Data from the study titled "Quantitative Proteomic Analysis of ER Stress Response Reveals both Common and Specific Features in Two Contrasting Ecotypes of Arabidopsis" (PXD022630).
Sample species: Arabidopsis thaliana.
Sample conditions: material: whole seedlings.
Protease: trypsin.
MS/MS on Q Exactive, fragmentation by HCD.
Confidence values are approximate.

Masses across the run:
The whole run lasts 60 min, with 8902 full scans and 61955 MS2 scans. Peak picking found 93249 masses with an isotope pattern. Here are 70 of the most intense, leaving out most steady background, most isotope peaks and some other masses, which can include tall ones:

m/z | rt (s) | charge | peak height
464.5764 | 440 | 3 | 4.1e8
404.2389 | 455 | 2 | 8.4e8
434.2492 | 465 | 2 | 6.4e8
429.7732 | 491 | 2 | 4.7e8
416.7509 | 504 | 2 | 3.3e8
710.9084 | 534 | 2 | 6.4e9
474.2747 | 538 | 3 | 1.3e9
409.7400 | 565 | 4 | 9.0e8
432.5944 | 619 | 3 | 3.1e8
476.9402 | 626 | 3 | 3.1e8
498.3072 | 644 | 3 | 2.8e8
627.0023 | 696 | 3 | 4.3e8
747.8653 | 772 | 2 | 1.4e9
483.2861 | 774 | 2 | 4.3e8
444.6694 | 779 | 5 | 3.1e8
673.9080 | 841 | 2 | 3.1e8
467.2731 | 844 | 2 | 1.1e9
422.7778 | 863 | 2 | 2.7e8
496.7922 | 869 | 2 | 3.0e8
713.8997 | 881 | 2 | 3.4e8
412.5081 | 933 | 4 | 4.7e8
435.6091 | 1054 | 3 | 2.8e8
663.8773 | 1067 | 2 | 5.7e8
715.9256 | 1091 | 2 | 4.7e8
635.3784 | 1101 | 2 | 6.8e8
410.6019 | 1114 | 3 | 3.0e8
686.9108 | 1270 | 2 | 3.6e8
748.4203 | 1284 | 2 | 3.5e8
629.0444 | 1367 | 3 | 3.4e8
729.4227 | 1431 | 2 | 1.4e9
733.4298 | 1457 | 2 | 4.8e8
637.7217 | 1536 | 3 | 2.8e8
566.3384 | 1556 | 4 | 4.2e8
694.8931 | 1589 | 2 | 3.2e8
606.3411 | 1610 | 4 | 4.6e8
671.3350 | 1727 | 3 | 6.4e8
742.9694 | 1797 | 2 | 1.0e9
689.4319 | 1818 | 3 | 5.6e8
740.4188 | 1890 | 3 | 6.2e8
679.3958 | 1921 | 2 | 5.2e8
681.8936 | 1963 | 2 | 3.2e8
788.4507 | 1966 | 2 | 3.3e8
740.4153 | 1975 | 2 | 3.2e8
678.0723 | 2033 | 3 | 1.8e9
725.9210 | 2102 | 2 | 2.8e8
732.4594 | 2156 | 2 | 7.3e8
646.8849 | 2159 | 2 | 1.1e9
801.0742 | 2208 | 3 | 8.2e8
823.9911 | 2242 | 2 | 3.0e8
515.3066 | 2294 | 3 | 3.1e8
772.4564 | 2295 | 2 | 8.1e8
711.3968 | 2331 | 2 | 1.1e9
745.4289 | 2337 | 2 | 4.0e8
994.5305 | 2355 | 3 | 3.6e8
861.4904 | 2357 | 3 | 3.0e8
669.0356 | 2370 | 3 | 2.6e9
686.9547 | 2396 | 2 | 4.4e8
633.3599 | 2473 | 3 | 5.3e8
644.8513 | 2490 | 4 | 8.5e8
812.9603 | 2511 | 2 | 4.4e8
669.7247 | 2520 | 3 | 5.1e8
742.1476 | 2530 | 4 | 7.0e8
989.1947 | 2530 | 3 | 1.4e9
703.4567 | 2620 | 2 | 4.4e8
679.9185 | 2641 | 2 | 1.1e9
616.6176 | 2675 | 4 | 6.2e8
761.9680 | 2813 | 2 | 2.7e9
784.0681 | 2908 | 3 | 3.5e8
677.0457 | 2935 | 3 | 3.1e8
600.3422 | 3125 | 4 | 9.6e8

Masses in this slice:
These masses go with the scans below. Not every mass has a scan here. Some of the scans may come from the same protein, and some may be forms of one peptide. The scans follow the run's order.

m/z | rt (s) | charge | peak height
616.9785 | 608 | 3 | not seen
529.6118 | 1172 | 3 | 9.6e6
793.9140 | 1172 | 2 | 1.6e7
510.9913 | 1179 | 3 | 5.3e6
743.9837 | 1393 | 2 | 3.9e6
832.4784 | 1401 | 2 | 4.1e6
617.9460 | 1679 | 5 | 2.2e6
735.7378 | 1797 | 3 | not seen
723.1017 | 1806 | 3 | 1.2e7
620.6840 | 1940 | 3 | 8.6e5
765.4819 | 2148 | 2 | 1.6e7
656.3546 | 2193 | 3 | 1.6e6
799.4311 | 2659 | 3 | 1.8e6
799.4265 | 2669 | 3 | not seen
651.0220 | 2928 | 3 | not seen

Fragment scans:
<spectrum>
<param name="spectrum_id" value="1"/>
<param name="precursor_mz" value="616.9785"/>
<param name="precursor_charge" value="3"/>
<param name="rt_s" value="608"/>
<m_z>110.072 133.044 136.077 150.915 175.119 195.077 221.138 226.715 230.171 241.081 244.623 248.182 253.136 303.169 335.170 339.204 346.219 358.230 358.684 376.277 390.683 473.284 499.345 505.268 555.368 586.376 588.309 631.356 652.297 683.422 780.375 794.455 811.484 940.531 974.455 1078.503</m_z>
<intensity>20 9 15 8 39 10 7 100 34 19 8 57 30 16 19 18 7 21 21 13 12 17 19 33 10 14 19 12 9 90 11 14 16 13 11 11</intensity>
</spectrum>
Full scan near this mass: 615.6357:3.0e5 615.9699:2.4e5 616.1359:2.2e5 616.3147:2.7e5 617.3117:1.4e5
Fragment ions: 175.119: y1 | 473.284: y4 | 586.376: y5 | 683.422: y6 | 811.484: y7 | 940.531: y8 | 358.230: b1 | 505.268: b2 | 652.297: b3 | 780.375: b4 | 794.455: y7-NH3 | 588.309: b3-CH4SO | 974.455: b6-CH4SO | 339.204: int(QPL) | 230.171: tag ion
Sequence: [+229.1629]-QM[+15.9949]M[+15.9949]QEEQPLQVAR (0.90)
Source protein: 26S proteasome regulatory subunit 7 homolog A (RPT1A, Q9SSB5)

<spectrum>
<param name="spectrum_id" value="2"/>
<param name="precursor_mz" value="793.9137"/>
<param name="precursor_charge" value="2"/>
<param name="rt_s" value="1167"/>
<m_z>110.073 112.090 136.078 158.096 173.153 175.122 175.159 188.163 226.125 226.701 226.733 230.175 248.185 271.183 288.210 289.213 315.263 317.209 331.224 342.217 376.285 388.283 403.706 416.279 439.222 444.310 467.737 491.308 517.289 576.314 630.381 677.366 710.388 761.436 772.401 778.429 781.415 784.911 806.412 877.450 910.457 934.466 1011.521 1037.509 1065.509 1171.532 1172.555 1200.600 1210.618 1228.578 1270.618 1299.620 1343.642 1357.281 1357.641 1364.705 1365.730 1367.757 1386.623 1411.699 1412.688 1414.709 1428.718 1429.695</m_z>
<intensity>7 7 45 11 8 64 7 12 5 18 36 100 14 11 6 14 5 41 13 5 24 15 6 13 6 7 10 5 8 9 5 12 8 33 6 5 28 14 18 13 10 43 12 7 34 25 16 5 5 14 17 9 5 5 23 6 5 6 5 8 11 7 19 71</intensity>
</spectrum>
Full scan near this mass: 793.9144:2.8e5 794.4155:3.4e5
Fragment ions: 175.122: y1 | 288.210: y2 | 710.388: y6 | 781.415: y7 | 910.457: y8 | 1011.521: y9 | 1171.532: y10 | 1270.618: y11 | 317.209: b1 | 416.279: b2 | 576.314: b3 | 677.366: b4 | 806.412: b5 | 877.450: b6 | 934.466: b7 | 1065.509: b8 | 1228.578: b9 | 1299.620: b10 | 1412.688: b11 | 158.096: y1-NH3 | 271.183: y2-NH3 | 342.217: y3-NH3 | 289.213: a1 | 388.283: a2 | 1037.509: a8 | 784.911: precursor-H2O^2 | 112.090: immonium R-NH3 | 136.078: immonium Y | 230.175: tag ion | 1172.555: y10 iso1
Sequence: [+229.1629]-SVC[+57.0215]TEAGMYAIR (0.99)
Source protein: 26S proteasome regulatory subunit 7 homolog A (RPT1A, Q9SSB5)

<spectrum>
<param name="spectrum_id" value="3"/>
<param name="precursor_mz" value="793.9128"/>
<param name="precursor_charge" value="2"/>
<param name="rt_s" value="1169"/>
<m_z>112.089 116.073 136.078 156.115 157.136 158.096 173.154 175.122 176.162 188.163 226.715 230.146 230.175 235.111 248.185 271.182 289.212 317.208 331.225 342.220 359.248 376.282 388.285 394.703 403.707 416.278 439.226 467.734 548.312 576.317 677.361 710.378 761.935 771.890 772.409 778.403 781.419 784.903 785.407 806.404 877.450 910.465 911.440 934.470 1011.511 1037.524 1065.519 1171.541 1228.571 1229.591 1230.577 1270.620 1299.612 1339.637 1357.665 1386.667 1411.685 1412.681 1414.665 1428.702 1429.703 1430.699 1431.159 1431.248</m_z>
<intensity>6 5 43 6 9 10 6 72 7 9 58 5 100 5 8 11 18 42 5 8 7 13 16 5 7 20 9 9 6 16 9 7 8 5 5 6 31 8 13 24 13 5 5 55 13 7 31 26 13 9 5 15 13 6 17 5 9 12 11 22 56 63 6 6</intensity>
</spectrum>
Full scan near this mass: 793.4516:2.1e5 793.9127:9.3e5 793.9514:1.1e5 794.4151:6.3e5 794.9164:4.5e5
Same precursor as scan 2 and at about the same time. The peaks in common include that scan's b11, y1, y6, y7, y8, y9, y10 and y11.
Fragment ions: 175.122: y1 | 359.248: y3 | 710.378: y6 | 781.419: y7 | 910.465: y8 | 1011.511: y9 | 1171.541: y10 | 1270.620: y11 | 317.208: b1 | 416.278: b2 | 576.317: b3 | 677.361: b4 | 806.404: b5 | 877.450: b6 | 934.470: b7 | 1065.519: b8 | 1228.571: b9 | 1299.612: b10 | 1412.681: b11 | 158.096: y1-NH3 | 271.182: y2-NH3 | 342.220: y3-NH3 | 289.212: a1 | 388.285: a2 | 548.312: a3 | 778.403: a5 | 1037.524: a8 | 784.903: precursor-H2O^2 | 785.407: precursor-NH3^2 | 235.111: int(YA) | 112.089: immonium R-NH3 | 136.078: immonium Y | 230.175: tag ion | 1229.591: b9 iso1 | 1230.577: b9 iso2
Sequence: [+229.1629]-SVC[+57.0215]TEAGMYAIR (0.99)
Source protein: 26S proteasome regulatory subunit 7 homolog A (RPT1A, Q9SSB5)

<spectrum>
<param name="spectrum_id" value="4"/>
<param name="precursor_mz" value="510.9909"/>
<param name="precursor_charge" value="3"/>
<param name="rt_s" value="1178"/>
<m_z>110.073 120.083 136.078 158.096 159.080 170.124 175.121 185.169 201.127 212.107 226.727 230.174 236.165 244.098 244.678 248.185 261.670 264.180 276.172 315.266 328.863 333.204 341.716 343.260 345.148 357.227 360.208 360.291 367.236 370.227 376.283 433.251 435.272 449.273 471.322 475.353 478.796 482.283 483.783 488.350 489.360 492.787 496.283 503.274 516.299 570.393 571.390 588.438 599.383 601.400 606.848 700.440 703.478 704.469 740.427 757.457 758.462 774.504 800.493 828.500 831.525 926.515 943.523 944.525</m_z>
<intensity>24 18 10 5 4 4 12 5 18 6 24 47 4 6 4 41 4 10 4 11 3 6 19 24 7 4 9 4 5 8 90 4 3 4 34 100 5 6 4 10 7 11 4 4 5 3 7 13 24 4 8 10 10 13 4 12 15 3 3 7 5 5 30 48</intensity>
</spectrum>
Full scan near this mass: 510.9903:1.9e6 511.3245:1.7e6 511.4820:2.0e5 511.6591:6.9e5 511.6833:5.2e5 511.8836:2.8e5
Fragment ions: 376.283: y1 | 475.353: y2 | 588.438: y3 | 774.504: y5 | 831.525: y6 | 343.260: b1 | 471.322: b2 | 599.383: b3 | 700.440: b4 | 757.457: b5 | 828.500: b6 | 943.523: b7 | 740.427: b5-NH3 | 315.266: a1 | 571.390: a3 | 800.493: a6 | 159.080: int(TG) | 244.098: int(GAD) | 345.148: int(TGAD) | 230.174: tag ion
Sequence: [+229.1629]-IQQTGADIVK[+229.1629] (0.99)
Source protein: Bifunctional 3-dehydroquinate dehydratase/shikimate dehydrogenase, chloroplastic (EMB3004, Q9SQT8)

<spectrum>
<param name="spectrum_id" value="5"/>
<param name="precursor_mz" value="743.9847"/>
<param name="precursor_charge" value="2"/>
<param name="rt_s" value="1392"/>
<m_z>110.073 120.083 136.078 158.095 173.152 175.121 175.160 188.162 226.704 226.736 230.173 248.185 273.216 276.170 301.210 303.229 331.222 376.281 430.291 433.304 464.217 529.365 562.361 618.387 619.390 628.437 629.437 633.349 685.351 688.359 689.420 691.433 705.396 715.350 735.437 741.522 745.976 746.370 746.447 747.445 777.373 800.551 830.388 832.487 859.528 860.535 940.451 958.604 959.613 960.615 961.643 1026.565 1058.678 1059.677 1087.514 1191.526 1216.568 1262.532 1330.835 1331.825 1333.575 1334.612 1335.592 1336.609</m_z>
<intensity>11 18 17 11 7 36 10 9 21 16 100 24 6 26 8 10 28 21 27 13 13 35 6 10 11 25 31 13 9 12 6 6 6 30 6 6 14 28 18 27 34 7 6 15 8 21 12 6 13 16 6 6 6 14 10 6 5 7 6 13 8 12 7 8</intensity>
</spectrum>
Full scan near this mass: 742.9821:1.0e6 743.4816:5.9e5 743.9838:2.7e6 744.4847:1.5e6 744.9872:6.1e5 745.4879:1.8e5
Fragment ions: 376.281: y1 | 433.304: y2 | 618.387: y5 | 689.420: y6 | 746.447: y7 | 859.528: y8 | 958.604: y9 | 331.222: b1 | 430.291: b2 | 529.365: b3 | 628.437: b4 | 741.522: b5 | 303.229: a1 | 230.173: tag ion
Sequence: [+229.1629]-TVVVIGAGGAGK[+229.1629] (0.99)
Source protein: Bifunctional 3-dehydroquinate dehydratase/shikimate dehydrogenase, chloroplastic (EMB3004, Q9SQT8)

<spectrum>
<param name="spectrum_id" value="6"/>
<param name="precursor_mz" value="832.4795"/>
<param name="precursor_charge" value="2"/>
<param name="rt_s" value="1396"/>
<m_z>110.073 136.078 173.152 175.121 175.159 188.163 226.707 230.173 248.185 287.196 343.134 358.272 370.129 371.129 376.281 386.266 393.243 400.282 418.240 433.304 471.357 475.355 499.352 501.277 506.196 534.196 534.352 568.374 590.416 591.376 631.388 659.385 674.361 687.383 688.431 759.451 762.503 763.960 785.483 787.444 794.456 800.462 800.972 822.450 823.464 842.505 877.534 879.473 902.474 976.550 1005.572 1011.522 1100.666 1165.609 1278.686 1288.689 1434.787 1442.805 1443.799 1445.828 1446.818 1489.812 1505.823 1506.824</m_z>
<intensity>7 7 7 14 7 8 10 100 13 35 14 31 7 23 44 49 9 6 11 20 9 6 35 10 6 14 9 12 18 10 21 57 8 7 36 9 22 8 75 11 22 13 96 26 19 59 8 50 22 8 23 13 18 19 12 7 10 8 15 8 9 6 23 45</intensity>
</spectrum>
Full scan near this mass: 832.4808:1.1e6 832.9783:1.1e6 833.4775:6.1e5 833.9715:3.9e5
Fragment ions: 376.281: y1 | 433.304: y2 | 534.352: y3 | 591.376: y4 | 688.431: y5 | 785.483: y6 | 393.243: y6^2 | 842.505: y7 | 1005.572: y8 | 1165.609: y9 | 1278.686: y10 | 287.196: b1 | 386.266: b2 | 499.352: b3 | 659.385: b4 | 822.450: b5 | 879.473: b6 | 358.272: a2 | 471.357: a3 | 631.388: a4 | 794.456: a5 | 136.078: immonium Y | 230.173: tag ion | 823.464: b5 iso1
Sequence: [+229.1629]-GVLC[+57.0215]YGPPGTGK[+229.1629] (0.99)
Source protein: 26S proteasome regulatory subunit 7 homolog A (RPT1A, Q9SSB5)

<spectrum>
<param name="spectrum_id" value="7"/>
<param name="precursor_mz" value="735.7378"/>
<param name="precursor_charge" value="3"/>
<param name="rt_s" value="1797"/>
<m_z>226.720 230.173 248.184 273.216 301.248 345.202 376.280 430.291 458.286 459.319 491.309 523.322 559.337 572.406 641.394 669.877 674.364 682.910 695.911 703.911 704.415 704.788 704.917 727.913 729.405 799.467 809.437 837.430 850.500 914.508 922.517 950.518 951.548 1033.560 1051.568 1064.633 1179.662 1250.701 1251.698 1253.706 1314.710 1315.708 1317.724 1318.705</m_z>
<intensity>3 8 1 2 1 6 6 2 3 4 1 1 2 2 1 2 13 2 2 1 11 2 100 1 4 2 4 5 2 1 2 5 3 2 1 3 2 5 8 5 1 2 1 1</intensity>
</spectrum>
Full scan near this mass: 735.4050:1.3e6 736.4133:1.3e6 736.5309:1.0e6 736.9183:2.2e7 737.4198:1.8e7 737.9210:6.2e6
Fragment ions: 376.280: y1 | 491.309: y2 | 641.394: b4 | 914.508: b6 | 230.173: tag ion
Sequence: [+229.1629]-NPSLIC[+57.0215]APVM[+15.9949]ADSIDK[+229.1629] (0.90)
Source protein: Bifunctional 3-dehydroquinate dehydratase/shikimate dehydrogenase, chloroplastic (EMB3004, Q9SQT8)

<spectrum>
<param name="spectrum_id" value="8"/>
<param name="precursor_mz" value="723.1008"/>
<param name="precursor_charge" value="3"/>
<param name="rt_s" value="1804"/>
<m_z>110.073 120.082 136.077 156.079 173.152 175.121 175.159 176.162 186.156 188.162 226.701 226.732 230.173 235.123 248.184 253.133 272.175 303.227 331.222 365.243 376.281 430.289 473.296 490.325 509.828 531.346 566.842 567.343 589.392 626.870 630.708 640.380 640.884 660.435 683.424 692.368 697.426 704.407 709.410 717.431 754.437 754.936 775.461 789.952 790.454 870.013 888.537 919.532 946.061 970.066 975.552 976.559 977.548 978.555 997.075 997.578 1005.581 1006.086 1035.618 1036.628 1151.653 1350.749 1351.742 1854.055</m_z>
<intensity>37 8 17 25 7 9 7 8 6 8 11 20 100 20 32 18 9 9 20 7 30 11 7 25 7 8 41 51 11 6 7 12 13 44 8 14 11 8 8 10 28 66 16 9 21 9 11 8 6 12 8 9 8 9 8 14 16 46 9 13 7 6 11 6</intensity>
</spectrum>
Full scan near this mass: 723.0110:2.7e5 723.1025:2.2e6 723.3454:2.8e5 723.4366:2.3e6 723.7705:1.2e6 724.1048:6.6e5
Fragment ions: 376.281: y1 | 490.325: y2 | 589.392: y3 | 660.435: y4 | 775.461: y5 | 888.537: y6 | 1035.618: y7 | 331.222: b1 | 430.289: b2 | 531.346: b3 | 566.842: b6^2 | 640.380: b7^2 | 754.437: b9^2 | 789.952: b10^2 | 473.296: y2-NH3 | 303.227: a1 | 717.431: precursor-NH3^3 | 120.082: immonium F | 230.173: tag ion | 567.343: b6^2 iso1 | 640.884: b7^2 iso1
Sequence: [+229.1629]-TVTEK[+229.1629]DFLDAVNK[+229.1629] (0.99)
Source protein: 26S proteasome regulatory subunit 7 homolog A (RPT1A, Q9SSB5)

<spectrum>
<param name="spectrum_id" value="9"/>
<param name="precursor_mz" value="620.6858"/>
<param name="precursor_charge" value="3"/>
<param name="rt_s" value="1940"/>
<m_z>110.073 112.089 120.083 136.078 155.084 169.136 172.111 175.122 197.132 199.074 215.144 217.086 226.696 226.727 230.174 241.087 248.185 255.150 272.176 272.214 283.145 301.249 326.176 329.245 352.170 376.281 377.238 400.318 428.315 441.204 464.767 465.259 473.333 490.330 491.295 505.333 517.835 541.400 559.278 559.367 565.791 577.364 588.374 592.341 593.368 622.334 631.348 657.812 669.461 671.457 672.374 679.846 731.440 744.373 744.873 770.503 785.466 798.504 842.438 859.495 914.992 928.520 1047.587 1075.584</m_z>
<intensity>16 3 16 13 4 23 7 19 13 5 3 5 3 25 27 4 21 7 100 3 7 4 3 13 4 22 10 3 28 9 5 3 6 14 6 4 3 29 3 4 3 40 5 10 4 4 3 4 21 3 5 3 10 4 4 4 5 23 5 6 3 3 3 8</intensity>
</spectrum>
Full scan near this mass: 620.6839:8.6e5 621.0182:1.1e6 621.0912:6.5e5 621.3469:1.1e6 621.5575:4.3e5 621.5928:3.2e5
Fragment ions: 175.122: y1 | 272.176: y2 | 672.374: y6 | 785.466: y7 | 377.238: b1 | 490.330: b2 | 577.364: b3 | 731.440: b5 | 859.495: b6 | 1075.584: b8 | 255.150: y2-NH3 | 928.520: b7-H2O | 1047.587: a8 | 283.145: int(PGQ) | 112.089: immonium R-NH3 | 120.083: immonium F | 230.174: tag ion
Sequence: [+229.1629]-FLSPGQSEILTADPR (0.99)
Source protein: At2g45510 (CYP704A2, O64631)

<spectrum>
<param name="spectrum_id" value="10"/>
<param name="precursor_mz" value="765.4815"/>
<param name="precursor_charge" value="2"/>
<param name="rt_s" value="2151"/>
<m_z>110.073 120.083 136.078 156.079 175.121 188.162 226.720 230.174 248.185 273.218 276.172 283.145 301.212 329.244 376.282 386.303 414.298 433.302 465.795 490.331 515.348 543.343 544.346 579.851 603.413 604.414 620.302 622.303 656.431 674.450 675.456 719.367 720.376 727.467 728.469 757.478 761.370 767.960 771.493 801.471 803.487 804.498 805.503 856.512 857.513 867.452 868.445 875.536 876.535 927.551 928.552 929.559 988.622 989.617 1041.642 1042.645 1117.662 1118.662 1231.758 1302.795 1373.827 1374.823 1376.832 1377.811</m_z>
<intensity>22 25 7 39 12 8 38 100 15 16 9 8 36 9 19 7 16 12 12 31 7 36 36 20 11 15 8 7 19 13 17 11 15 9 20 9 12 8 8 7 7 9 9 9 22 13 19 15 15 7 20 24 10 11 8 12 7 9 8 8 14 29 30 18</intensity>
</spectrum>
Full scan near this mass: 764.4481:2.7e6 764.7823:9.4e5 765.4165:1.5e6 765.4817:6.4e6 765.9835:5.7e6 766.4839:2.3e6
Fragment ions: 376.282: y1 | 433.302: y2 | 490.331: y3 | 603.413: y4 | 674.450: y5 | 301.212: b1 | 414.298: b2 | 543.343: b3 | 656.431: b4 | 727.467: b5 | 856.512: b6 | 927.551: b7 | 857.513: y7-NH3 | 273.218: a1 | 386.303: a2 | 515.348: a3 | 230.174: tag ion
Sequence: [+229.1629]-ALELAEAIGGK[+229.1629] (0.99)
Source protein: Bifunctional 3-dehydroquinate dehydratase/shikimate dehydrogenase, chloroplastic (EMB3004, Q9SQT8)

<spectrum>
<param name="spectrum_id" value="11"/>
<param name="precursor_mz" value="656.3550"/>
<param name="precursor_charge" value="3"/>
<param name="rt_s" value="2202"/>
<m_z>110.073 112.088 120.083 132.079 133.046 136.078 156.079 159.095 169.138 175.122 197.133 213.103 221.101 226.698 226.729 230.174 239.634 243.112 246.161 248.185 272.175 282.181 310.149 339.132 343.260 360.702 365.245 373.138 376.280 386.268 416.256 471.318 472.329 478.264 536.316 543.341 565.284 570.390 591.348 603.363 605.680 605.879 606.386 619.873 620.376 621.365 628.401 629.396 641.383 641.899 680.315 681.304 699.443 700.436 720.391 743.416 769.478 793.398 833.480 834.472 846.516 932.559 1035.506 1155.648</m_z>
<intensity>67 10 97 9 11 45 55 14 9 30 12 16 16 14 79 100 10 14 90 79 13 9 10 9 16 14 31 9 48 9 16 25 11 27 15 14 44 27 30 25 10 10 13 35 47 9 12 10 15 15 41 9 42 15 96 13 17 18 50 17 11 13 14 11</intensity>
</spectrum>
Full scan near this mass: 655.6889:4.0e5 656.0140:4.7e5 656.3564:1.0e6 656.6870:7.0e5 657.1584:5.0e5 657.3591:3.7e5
Fragment ions: 175.122: y1 | 246.161: y2 | 565.284: y5 | 680.315: y6 | 793.398: y7 | 1035.506: y9 | 478.264: b2 | 591.348: b3 | 720.391: b4 | 833.480: b5 | 932.559: b6 | 769.478: b5-CH4SO | 112.088: immonium R-NH3 | 120.083: immonium F | 230.174: tag ion | 834.472: b5 iso1
Sequence: [+229.1629]-TM[+15.9949]LEIVNQLDGFDAR (0.99)
Source protein: 26S proteasome regulatory subunit 7 homolog A (RPT1A, Q9SSB5)

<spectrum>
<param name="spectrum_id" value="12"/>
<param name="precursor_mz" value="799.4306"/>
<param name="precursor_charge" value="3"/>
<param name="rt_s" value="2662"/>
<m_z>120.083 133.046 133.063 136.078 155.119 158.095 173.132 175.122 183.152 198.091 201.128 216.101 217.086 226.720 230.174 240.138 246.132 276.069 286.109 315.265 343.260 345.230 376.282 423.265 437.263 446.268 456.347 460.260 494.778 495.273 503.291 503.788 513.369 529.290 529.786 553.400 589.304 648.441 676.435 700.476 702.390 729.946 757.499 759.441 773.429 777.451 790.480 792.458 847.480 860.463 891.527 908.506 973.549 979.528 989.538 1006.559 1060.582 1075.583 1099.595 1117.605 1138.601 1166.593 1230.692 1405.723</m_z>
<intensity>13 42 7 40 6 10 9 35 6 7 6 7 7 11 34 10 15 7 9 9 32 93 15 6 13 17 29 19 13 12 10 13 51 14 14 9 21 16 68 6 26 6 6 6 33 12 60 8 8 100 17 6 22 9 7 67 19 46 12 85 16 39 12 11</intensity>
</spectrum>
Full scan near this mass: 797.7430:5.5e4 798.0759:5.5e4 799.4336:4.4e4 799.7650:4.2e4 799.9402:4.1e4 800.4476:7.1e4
Fragment ions: 175.122: y1 | 345.230: y3 | 460.260: y4 | 589.304: y5 | 702.390: y6 | 773.429: y7 | 860.463: y8 | 973.549: y9 | 1060.582: y10 | 1117.605: y11 | 1230.692: y12 | 343.260: b1 | 456.347: b2 | 513.369: b3 | 676.435: b4 | 790.480: b5 | 891.527: b6 | 1006.559: b7 | 1166.593: b8 | 158.095: y1-NH3 | 1099.595: y11-H2O | 989.538: b7-NH3 | 1405.723: b11-H2O | 315.265: a1 | 648.441: a4 | 1138.601: a8 | 173.132: int(SI-CO) | 198.091: int(NT-H2O) | 201.128: int(SI) | 216.101: int(NT) | 217.086: int(TD) | 276.069: int(DC[+57.0215]) | 133.046: immonium C(cam) | 136.078: immonium Y | 230.174: tag ion
Sequence: [+229.1629]-LLGYNTDC[+57.0215]IGSISAIEDGLR (0.99)
Source protein: Bifunctional 3-dehydroquinate dehydratase/shikimate dehydrogenase, chloroplastic (EMB3004, Q9SQT8)

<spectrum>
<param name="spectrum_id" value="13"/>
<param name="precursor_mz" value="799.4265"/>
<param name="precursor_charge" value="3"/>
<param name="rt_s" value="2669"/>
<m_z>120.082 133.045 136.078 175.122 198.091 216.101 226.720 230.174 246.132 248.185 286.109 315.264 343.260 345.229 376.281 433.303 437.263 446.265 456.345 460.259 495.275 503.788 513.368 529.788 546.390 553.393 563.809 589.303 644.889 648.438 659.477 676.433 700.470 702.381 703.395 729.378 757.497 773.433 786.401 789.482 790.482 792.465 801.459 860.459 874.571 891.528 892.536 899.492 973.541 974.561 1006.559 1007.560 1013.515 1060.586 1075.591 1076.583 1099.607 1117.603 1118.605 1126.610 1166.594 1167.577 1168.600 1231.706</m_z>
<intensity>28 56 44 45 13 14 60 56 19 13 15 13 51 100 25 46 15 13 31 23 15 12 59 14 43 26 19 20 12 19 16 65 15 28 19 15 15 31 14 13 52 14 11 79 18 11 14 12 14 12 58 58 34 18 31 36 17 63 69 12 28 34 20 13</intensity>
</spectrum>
Same precursor as scan 12 and at about the same time. The peaks in common include scan 12's y4, y5, y6, y7, y8, y9, y10 and y11.
Fragment ions: 175.122: y1 | 345.229: y3 | 460.259: y4 | 589.303: y5 | 702.381: y6 | 773.433: y7 | 860.459: y8 | 973.541: y9 | 1060.586: y10 | 1117.603: y11 | 343.260: b1 | 456.345: b2 | 513.368: b3 | 676.433: b4 | 790.482: b5 | 891.528: b6 | 1006.559: b7 | 1166.594: b8 | 315.264: a1 | 648.438: a4 | 198.091: int(NT-H2O) | 216.101: int(NT) | 133.045: immonium C(cam) | 136.078: immonium Y | 230.174: tag ion | 703.395: y6 iso1 | 974.561: y9 iso1 | 1007.560: b7 iso1 | 1118.605: y11 iso1
Sequence: [+229.1629]-LLGYNTDC[+57.0215]IGSISAIEDGLR (0.99)
Source protein: Bifunctional 3-dehydroquinate dehydratase/shikimate dehydrogenase, chloroplastic (EMB3004, Q9SQT8)

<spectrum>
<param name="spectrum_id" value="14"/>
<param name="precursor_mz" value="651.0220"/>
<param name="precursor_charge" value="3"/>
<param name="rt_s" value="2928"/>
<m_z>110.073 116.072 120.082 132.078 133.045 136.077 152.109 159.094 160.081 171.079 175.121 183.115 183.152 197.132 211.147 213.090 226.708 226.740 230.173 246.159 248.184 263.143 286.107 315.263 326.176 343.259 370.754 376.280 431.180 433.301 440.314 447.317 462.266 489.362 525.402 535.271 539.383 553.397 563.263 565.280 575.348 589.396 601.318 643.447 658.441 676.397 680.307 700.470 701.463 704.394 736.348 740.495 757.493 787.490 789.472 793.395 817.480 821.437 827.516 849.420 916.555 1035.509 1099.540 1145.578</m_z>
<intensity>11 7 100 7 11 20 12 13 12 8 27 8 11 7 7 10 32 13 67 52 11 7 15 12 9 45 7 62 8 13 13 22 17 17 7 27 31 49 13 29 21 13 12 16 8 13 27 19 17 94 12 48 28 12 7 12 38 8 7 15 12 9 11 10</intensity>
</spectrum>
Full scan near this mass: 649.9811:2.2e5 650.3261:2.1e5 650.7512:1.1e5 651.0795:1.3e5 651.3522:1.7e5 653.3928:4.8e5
Relative to scan 11, this peptide measures about 16.00 Da lighter. The peaks in common include that scan's y1, y2, y5, y6, y7 and y9. Shifted by that mass: scan 11's b2 to 462.266, b3 to 575.348, b4 to 704.394, b5 to 817.480, b6 to 916.555.
Fragment ions: 175.121: y1 | 246.159: y2 | 565.280: y5 | 680.307: y6 | 793.395: y7 | 1035.509: y9 | 462.266: b2 | 575.348: b3 | 704.394: b4 | 817.480: b5 | 916.555: b6 | 676.397: a4 | 120.082: immonium F | 230.173: tag ion
Sequence: [+229.1629]-TMLEIVNQLDGFDAR (0.99)
Source protein: 26S proteasome regulatory subunit 7 homolog A (RPT1A, Q9SSB5)

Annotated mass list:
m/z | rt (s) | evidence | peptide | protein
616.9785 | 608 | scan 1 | [+229.1629]-QM[+15.9949]M[+15.9949]QEEQPLQVAR | RPT1A
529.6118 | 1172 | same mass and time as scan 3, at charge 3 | [+229.1629]-SVC[+57.0215]TEAGMYAIR | RPT1A
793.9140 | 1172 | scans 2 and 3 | [+229.1629]-SVC[+57.0215]TEAGMYAIR | RPT1A
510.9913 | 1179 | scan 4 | [+229.1629]-IQQTGADIVK[+229.1629] | EMB3004
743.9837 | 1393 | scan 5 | [+229.1629]-TVVVIGAGGAGK[+229.1629] | EMB3004
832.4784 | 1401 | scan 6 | [+229.1629]-GVLC[+57.0215]YGPPGTGK[+229.1629] | RPT1A
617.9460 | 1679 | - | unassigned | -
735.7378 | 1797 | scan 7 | [+229.1629]-NPSLIC[+57.0215]APVM[+15.9949]ADSIDK[+229.1629] | EMB3004
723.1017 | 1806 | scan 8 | [+229.1629]-TVTEK[+229.1629]DFLDAVNK[+229.1629] | RPT1A
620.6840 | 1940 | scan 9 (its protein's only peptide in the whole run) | [+229.1629]-FLSPGQSEILTADPR | CYP704A2 (rests on one peptide)
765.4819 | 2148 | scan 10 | [+229.1629]-ALELAEAIGGK[+229.1629] | EMB3004
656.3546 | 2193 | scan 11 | [+229.1629]-TM[+15.9949]LEIVNQLDGFDAR | RPT1A
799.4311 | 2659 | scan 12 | [+229.1629]-LLGYNTDC[+57.0215]IGSISAIEDGLR | EMB3004
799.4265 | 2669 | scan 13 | [+229.1629]-LLGYNTDC[+57.0215]IGSISAIEDGLR | EMB3004
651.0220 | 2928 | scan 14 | [+229.1629]-TMLEIVNQLDGFDAR | RPT1A

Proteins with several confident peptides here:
- Scans 1, 2, 3, 6, 8, 11 and 14: 5 peptides of 26S proteasome regulatory subunit 7 homolog A (RPT1A, Q9SSB5). These scans cover residues 78-90, 204-215, 291-305, 380-391 and 396-408 of its 426 residues.
- Scans 4, 5, 7, 10, 12 and 13: 5 peptides of Bifunctional 3-dehydroquinate dehydratase/shikimate dehydrogenase, chloroplastic (EMB3004, Q9SQT8). These scans cover residues 92-107, 232-241, 417-436, 455-466 and 489-499 of its 603 residues.